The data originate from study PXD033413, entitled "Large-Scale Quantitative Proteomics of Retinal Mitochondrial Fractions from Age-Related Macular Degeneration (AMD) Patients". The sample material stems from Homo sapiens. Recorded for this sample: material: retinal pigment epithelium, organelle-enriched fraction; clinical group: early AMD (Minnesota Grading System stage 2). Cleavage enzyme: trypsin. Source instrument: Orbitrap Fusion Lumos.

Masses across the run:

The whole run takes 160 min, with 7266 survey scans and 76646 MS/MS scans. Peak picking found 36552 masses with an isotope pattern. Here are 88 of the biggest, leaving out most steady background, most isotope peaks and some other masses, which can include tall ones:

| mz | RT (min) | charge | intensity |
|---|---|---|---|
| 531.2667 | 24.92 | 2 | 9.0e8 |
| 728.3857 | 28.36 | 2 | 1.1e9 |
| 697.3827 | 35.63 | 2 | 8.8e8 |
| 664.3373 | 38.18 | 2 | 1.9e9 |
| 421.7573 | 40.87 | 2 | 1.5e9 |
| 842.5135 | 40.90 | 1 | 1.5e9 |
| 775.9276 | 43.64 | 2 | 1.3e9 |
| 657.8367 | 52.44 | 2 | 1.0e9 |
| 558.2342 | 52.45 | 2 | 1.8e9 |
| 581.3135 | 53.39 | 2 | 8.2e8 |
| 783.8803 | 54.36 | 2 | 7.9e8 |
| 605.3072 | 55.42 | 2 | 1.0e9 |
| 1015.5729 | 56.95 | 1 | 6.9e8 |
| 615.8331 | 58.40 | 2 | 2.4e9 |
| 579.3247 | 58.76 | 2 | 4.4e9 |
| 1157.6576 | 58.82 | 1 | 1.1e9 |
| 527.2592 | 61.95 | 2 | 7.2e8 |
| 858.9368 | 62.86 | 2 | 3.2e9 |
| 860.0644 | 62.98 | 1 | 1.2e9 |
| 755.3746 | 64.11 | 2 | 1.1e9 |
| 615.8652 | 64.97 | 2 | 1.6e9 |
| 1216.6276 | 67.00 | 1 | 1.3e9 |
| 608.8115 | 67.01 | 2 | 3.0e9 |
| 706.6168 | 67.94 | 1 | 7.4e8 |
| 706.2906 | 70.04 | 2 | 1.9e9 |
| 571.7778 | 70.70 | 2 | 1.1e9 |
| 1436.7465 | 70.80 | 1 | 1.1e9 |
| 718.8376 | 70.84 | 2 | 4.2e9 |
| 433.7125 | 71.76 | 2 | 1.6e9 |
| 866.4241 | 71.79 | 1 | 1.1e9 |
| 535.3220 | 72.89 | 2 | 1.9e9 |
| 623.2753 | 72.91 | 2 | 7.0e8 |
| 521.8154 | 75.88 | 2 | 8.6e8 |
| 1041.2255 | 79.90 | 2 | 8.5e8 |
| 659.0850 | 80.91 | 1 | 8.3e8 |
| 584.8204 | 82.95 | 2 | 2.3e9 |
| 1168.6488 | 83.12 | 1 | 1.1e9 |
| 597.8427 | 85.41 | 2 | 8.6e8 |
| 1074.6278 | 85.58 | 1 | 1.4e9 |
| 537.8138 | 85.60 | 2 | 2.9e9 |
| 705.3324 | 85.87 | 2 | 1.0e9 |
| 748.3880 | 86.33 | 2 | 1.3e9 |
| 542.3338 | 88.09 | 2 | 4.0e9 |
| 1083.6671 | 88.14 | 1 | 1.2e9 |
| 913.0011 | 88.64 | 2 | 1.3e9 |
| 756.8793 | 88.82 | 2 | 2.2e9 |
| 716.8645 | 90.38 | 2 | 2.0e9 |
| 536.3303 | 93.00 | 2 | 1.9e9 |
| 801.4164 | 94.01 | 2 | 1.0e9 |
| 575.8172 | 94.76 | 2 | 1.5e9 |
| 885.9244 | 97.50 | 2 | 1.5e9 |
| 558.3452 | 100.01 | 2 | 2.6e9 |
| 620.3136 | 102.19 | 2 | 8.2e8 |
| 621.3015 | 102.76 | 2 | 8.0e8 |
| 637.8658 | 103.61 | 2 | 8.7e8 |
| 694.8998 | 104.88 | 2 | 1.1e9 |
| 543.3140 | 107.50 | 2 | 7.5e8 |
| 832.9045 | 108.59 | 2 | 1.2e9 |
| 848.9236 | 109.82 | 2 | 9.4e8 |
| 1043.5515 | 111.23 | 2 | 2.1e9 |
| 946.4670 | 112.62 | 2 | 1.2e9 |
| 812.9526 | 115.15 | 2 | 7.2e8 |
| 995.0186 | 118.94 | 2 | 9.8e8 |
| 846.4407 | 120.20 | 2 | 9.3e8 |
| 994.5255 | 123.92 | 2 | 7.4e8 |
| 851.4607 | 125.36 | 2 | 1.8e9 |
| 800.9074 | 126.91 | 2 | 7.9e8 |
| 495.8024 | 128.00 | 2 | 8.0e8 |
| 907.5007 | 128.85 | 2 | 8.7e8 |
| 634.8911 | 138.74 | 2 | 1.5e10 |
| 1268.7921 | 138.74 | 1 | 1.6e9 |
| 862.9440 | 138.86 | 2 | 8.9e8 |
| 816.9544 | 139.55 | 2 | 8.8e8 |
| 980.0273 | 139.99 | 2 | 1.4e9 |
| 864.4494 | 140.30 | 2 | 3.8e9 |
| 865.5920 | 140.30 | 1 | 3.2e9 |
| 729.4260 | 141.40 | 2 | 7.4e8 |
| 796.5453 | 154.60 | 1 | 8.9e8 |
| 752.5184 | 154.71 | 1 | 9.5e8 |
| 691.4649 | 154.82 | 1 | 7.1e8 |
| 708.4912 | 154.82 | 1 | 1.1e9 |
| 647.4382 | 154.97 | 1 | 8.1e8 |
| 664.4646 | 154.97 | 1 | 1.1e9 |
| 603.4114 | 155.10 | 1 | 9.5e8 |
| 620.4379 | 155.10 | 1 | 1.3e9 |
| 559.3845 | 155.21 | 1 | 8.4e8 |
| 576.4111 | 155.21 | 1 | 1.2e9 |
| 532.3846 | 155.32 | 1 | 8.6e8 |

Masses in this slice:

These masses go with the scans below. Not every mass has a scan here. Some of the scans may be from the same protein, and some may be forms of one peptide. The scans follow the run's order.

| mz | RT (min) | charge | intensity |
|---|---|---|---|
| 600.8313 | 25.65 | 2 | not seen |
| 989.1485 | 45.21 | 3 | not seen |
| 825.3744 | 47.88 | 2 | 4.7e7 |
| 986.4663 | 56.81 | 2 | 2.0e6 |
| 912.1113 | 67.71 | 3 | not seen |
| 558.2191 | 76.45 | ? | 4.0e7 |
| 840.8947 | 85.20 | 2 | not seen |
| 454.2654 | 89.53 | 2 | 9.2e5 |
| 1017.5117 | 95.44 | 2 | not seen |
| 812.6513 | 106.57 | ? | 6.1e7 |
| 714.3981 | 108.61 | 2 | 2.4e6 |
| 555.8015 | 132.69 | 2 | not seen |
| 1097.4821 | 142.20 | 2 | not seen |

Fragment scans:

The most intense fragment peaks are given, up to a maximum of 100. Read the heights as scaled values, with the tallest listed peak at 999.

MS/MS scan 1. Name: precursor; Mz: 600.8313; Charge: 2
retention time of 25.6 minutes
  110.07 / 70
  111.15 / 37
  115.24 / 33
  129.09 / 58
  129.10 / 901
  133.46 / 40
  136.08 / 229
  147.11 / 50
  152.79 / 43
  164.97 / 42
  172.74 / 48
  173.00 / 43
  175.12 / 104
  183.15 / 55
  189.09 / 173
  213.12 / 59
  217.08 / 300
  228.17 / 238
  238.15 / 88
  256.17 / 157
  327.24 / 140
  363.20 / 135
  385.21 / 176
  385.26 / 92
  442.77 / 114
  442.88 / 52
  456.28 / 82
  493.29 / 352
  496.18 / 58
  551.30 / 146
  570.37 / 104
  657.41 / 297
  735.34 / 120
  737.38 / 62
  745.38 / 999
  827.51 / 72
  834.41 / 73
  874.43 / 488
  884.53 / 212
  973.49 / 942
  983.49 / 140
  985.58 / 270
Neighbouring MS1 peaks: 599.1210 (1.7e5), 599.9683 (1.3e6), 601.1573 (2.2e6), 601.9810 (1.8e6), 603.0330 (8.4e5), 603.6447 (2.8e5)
Match: VKVEPAVDTSR (confidence 99%)
Source protein: Filamin-B (FLNB, O75369)
What each peak is: 175.12 y1; 189.09 int. TS; 217.08 int. DT; 228.17 b2; 327.24 b3; 363.20 y3; 456.28 b4; 551.30 y10++; 745.38 y7; 874.43 y8; 973.49 y9

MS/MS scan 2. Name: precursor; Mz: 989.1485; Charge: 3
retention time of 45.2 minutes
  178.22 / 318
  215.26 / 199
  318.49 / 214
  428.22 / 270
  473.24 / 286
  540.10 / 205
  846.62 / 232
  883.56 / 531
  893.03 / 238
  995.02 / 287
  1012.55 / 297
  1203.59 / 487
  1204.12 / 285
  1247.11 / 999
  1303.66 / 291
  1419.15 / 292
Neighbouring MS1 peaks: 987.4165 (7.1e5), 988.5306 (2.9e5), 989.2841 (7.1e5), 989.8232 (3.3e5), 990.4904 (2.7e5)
Match: TGSNISGASSDISLDEQYKHQLEETKK (confidence 60%)
Source protein: Oxysterol-binding protein 1 (OSBP, P22059), if the peptide is right
What each peak is: 473.24 b5; 995.02 y16++; 1012.55 y8; 1203.59 y21++; 1247.11 y22++; 1303.66 y23++

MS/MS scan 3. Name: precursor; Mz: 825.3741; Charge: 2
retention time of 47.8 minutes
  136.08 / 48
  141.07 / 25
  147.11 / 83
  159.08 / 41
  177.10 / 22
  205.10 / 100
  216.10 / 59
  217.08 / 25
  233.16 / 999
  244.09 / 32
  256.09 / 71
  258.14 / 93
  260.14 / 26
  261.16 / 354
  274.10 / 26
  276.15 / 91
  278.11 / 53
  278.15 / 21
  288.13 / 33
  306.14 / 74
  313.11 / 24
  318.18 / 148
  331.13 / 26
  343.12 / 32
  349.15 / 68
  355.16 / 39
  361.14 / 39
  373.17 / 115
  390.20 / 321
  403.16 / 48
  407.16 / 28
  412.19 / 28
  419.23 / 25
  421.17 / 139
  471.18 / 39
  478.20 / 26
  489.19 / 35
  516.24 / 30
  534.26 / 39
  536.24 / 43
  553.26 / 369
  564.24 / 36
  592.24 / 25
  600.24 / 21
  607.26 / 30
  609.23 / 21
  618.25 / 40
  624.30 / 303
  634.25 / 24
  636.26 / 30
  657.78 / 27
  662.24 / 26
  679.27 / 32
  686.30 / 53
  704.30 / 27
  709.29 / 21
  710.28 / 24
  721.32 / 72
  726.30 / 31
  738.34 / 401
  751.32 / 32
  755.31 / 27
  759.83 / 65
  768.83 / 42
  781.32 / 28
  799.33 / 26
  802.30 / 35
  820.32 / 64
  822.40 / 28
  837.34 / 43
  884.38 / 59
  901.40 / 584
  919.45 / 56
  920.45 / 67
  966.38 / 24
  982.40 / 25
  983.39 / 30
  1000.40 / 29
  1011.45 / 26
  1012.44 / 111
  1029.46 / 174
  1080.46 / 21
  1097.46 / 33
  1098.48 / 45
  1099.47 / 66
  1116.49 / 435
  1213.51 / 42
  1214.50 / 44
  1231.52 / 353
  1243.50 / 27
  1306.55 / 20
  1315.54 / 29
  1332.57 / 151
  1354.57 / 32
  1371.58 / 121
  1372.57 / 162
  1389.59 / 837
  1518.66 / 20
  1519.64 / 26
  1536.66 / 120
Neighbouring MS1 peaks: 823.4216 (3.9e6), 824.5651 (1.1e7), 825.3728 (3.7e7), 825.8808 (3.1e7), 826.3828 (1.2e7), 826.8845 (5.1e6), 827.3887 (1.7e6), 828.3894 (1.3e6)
Match: IFGTDSQYNAYNEK (confidence 99%)
Source protein: Methylsterol monooxygenase 1 (MSMO1, Q15800)
What each peak is: 136.08 imm. Y; 141.07 int. GT-H2O; 147.11 y1; 159.08 int. GT; 177.10 int. FG-CO; 205.10 int. FG; 216.10 int. SQ; 217.08 int. TD; 233.16 a2; 244.09 int. NE; 256.09 int. GTD-H2O; 258.14 y2-H2O; 261.16 b2; 274.10 int. GTD; 276.15 y2; 278.11 int. YN; 288.13 int. FGT-H2O; 306.14 int. FGT; 313.11 int. DSQ-H2O; 318.18 b3; 331.13 int. DSQ; 349.15 int. YNA; 361.14 int. GTDS; 373.17 y3-NH3; 390.20 y3; 407.16 int. YNE; 419.23 b4; 421.17 int. FGTD; 478.20 int. AYNE; 516.24 b5-H2O; 534.26 b5; 536.24 y4-NH3; 553.26 y4; 624.30 y5; 657.78 y11-H2O++; 686.30 y12-H2O++; 721.32 y6-NH3; 738.34 y6; 759.83 y13-H2O++; 768.83 y13++; 884.38 y7-NH3; 901.40 y7; 1011.45 y8-H2O; 1012.44 y8-NH3; 1029.46 y8; 1080.46 b10-NH3; 1098.48 y9-H2O; 1099.47 y9-NH3; 1116.49 y9; 1213.51 y10-H2O; 1214.50 y10-NH3; 1231.52 y10; 1315.54 y11-NH3; 1332.57 y11; 1371.58 y12-H2O; 1372.57 y12-NH3; 1389.59 y12; 1519.64 y13-NH3; 1536.66 y13

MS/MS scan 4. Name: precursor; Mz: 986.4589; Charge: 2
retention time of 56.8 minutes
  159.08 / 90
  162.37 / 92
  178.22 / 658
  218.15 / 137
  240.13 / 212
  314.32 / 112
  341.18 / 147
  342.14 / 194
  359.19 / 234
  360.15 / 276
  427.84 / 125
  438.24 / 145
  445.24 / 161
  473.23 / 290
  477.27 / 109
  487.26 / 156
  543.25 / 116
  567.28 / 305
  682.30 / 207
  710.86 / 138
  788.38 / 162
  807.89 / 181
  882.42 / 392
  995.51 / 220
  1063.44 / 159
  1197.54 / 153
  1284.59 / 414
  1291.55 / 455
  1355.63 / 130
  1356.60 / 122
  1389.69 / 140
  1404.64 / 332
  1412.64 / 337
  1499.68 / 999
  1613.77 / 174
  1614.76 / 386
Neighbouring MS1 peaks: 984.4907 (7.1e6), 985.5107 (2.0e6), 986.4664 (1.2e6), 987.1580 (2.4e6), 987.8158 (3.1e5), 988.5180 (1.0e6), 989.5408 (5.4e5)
Match: TGSNISGASSDISLDEQYK (confidence 99%)
Source protein: Oxysterol-binding protein 1 (OSBP, P22059)
What each peak is: 159.08 b2; 342.14 b4-H2O; 360.15 b4; 438.24 y3; 445.24 a5; 473.23 b5; 543.25 b6-NH3; 567.28 y4; 682.30 y5; 882.42 y7; 995.51 y8; 1197.54 y10; 1284.59 y11; 1355.63 y12; 1412.64 y13; 1499.68 y14

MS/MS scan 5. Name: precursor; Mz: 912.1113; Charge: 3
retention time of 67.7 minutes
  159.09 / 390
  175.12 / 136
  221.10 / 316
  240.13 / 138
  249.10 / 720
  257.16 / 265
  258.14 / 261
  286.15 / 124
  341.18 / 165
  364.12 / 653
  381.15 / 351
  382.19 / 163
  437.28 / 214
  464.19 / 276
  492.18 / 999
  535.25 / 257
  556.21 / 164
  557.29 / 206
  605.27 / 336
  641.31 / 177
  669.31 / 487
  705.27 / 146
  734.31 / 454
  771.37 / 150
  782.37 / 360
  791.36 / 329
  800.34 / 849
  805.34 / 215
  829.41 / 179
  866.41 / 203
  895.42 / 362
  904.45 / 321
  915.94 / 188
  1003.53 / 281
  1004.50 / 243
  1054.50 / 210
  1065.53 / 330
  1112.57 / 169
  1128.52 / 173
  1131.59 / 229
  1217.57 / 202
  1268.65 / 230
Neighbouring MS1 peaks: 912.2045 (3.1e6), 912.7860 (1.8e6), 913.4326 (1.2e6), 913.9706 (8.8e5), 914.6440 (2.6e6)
Match: [-17.0265]-QHDQLEAQKLEYHQVIQQMEQK (confidence 99%)
Source protein: Nucleobindin-2 (NUCB2, P80303)
What each peak is: 221.10 a2; 249.10 b2; 257.16 y2-H2O; 258.14 y2-NH3; 364.12 b3; 381.15 int. HDQ; 464.19 a4; 492.18 b4; 535.25 y4; 557.29 y9-H2O++; 605.27 b5; 734.31 b6; 791.36 y6; 805.34 b7; 829.41 y20+++; 866.41 b14++; 904.45 y7; 915.94 b15++; 1003.53 y8; 1065.53 y17++; 1131.59 y9; 1268.65 y10

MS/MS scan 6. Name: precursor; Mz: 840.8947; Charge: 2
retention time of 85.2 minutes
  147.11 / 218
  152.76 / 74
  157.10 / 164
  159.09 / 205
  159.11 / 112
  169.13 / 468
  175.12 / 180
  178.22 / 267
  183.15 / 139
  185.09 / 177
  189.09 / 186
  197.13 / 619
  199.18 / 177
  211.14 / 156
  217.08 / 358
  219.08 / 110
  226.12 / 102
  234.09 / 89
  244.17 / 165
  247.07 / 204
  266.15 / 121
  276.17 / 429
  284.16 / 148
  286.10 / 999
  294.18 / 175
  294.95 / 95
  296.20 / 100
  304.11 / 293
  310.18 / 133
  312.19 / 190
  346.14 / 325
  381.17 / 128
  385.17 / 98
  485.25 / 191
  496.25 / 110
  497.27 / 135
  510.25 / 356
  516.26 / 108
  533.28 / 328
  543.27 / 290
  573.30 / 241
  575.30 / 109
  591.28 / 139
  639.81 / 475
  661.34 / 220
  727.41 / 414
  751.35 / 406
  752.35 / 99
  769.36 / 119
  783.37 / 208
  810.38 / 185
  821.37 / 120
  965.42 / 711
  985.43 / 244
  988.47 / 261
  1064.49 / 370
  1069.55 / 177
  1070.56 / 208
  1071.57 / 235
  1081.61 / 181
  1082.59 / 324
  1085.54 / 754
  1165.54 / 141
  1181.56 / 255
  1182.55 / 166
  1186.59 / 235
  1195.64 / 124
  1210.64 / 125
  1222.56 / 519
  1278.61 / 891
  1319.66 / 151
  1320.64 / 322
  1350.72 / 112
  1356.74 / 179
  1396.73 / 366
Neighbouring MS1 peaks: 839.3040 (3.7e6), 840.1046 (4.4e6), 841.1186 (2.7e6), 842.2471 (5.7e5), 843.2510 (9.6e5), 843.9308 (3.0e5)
Match: MDVLGTVGSC[+57.0215]GAPNFR (confidence 99%)
Source protein: Paladin (PALD1, Q9ULE6)
What each peak is: 175.12 y1; 219.08 a2; 247.07 b2; 346.14 b3; 516.26 y4-NH3; 533.28 y4; 661.34 y6; 821.37 y7; 965.42 y9; 1064.49 y10; 1165.54 y11; 1222.56 y12

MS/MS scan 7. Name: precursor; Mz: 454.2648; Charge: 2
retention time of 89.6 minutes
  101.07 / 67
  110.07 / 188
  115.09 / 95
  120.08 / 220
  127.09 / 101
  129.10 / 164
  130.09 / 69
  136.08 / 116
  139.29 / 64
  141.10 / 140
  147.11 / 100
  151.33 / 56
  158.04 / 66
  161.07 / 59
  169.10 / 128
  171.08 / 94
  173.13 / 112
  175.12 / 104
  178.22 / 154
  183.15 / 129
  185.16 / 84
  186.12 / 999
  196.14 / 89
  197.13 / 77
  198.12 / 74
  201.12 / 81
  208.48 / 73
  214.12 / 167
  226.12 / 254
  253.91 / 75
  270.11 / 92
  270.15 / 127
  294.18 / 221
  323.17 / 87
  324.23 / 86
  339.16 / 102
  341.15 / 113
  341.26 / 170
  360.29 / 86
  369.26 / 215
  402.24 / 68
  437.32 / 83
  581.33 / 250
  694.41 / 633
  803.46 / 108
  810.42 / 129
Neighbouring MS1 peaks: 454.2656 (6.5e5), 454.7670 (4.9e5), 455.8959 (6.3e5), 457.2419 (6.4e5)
Match: NVLSSIFK (confidence 95%)
Source protein: 2-5A-dependent ribonuclease (RNASEL, Q05823)
What each peak is: 120.08 imm. F; 129.10 y1-H2O; 130.09 y1-NH3; 147.11 y1; 186.12 a2; 214.12 b2; 294.18 y2; 581.33 y5; 694.41 y6

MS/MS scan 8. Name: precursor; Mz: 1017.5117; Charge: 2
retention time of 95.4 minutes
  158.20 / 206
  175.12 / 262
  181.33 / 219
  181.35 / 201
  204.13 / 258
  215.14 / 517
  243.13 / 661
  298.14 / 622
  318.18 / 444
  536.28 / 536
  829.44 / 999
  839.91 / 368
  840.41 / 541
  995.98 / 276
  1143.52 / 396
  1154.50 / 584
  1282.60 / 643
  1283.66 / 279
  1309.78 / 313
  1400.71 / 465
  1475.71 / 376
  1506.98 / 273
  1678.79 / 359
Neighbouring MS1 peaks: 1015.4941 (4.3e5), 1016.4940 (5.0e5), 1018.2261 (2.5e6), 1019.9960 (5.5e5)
Match: EILPEAVKDTGDMVFANGK (confidence 90%)
Source protein: Myelin regulatory factor (MYRF, Q9Y2G1)
What each peak is: 204.13 y2; 215.14 a2; 243.13 b2; 298.14 int. PEA; 318.18 y3; 536.28 y5; 839.91 y16++; 840.41 y16++ 13C; 1154.50 y11; 1282.60 y12

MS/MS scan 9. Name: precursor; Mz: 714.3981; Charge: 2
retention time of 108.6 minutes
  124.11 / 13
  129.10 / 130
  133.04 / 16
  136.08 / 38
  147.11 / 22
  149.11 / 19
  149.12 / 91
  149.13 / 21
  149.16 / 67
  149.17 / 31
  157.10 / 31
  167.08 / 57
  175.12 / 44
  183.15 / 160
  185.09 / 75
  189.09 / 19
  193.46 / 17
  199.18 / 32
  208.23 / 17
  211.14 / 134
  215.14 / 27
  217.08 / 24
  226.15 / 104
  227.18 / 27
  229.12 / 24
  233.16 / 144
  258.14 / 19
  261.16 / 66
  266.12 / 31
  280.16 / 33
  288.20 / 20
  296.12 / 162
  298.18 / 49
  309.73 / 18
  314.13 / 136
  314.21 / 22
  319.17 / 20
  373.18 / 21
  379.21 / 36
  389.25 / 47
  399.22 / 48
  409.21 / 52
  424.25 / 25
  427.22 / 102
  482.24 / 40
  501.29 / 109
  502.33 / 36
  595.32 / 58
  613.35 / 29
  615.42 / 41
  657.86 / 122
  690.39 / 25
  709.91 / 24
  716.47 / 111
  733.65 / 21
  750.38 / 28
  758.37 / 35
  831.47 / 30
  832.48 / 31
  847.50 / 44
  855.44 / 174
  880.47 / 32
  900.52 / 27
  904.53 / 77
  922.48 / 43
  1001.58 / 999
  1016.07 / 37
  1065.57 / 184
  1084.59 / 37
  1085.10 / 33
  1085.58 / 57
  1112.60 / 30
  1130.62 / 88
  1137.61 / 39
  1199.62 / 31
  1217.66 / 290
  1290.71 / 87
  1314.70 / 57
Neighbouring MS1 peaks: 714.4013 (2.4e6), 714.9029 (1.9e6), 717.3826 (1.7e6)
Match: LPSEPGMTLLTIR (confidence 99%)
Source protein: Axin interactor, dorsalization-associated protein (AIDA, Q96BJ3)
What each peak is: 157.10 int. PS-CO; 167.08 int. PS-H2O; 175.12 y1; 183.15 a2; 185.09 int. PS; 189.09 int. SE-CO; 199.18 int. LL-CO; 211.14 b2; 215.14 int. TL; 217.08 int. SE; 227.18 int. LL; 280.16 b3-H2O; 288.20 y2; 296.12 int. PSE-H2O; 298.18 b3; 314.13 int. PSE; 389.25 y3; 399.22 a4; 409.21 b4-H2O; 424.25 y7++; 427.22 b4; 501.29 y9++; 502.33 y4; 615.42 y5; 657.86 y12++; 716.47 y6; 847.50 y7; 904.53 y8; 1001.58 y9; 1130.62 y10; 1217.66 y11; 1314.70 y12

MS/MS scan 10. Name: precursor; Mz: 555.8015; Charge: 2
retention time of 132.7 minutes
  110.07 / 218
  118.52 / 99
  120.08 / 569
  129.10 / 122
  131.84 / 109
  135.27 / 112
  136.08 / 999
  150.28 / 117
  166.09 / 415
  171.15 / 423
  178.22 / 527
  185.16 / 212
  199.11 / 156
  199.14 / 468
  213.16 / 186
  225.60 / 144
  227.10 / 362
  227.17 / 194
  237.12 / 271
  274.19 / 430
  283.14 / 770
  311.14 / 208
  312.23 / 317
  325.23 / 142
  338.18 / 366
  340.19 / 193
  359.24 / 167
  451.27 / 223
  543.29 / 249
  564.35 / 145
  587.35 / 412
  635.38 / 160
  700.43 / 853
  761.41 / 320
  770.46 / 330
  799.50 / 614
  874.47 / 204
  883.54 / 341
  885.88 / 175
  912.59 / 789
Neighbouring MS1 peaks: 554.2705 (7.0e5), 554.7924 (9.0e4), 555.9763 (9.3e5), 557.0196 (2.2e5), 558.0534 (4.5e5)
Match: YFISHILAF (confidence 55%)
Source protein: Ribonucleoside-diphosphate reductase subunit M2 B (RRM2B, Q7LG56), if the peptide is right
What each peak is: 110.07 imm. H; 120.08 imm. F; 136.08 imm. Y; 166.09 y1; 237.12 y2; 283.14 a2; 311.14 b2; 338.18 int. ISH; 761.41 b6; 874.47 b7

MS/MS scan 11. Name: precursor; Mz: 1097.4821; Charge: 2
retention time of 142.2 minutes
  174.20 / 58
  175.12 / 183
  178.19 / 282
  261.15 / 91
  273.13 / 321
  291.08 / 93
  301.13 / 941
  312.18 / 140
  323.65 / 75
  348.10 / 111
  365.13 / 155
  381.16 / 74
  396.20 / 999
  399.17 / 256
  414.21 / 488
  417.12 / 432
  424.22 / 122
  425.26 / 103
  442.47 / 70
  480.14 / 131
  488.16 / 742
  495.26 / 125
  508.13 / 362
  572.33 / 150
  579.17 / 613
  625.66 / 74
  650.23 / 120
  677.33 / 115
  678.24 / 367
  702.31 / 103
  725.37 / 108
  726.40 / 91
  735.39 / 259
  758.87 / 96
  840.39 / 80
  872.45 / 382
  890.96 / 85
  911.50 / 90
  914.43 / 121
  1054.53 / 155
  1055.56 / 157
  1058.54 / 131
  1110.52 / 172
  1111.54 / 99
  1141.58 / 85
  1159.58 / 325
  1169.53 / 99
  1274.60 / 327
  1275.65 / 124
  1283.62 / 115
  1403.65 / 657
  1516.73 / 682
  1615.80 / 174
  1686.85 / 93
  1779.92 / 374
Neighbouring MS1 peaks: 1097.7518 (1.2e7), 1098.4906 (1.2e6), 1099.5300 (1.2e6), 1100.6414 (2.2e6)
Match: C[+39.9949]FGC[+57.0215]AVIEDTWHYFLHR (confidence 75%)
Source protein: Methylsterol monooxygenase 1 (MSMO1, Q15800), if the peptide is right
What each peak is: 175.12 y1; 273.13 int. HY-CO; 291.08 b2; 301.13 int. HY; 312.18 y2; 348.10 b3; 365.13 int. FGC[+57.0215]; 425.26 y3; 480.14 a4; 508.13 b4; 572.33 y4; 579.17 b5; 678.24 b6; 735.39 y5; 758.87 y11++; 872.45 y6; 1058.54 y7; 1141.58 y8-H2O; 1159.58 y8; 1274.60 y9; 1403.65 y10; 1516.73 y11; 1615.80 y12; 1686.85 y13

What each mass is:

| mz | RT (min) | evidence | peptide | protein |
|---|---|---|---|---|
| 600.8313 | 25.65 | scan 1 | VKVEPAVDTSR | FLNB |
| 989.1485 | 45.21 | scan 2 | TGSNISGASSDISLDEQYKHQLEETKK (uncertain) | OSBP, if the peptide is right |
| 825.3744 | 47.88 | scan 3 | IFGTDSQYNAYNEK | MSMO1 |
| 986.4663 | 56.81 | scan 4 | TGSNISGASSDISLDEQYK | OSBP |
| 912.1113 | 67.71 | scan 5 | [-17.0265]-QHDQLEAQKLEYHQVIQQMEQK | NUCB2 |
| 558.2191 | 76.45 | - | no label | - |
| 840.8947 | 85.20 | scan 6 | MDVLGTVGSC[+57.0215]GAPNFR | PALD1 |
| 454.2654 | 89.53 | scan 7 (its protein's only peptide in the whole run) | NVLSSIFK | RNASEL (rests on one peptide) |
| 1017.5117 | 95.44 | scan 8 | EILPEAVKDTGDMVFANGK | MYRF |
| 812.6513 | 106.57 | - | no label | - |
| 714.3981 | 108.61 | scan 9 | LPSEPGMTLLTIR | AIDA |
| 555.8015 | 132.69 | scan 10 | YFISHILAF (uncertain) | RRM2B, if the peptide is right |
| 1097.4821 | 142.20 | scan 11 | C[+39.9949]FGC[+57.0215]AVIEDTWHYFLHR (uncertain) | MSMO1, if the peptide is right |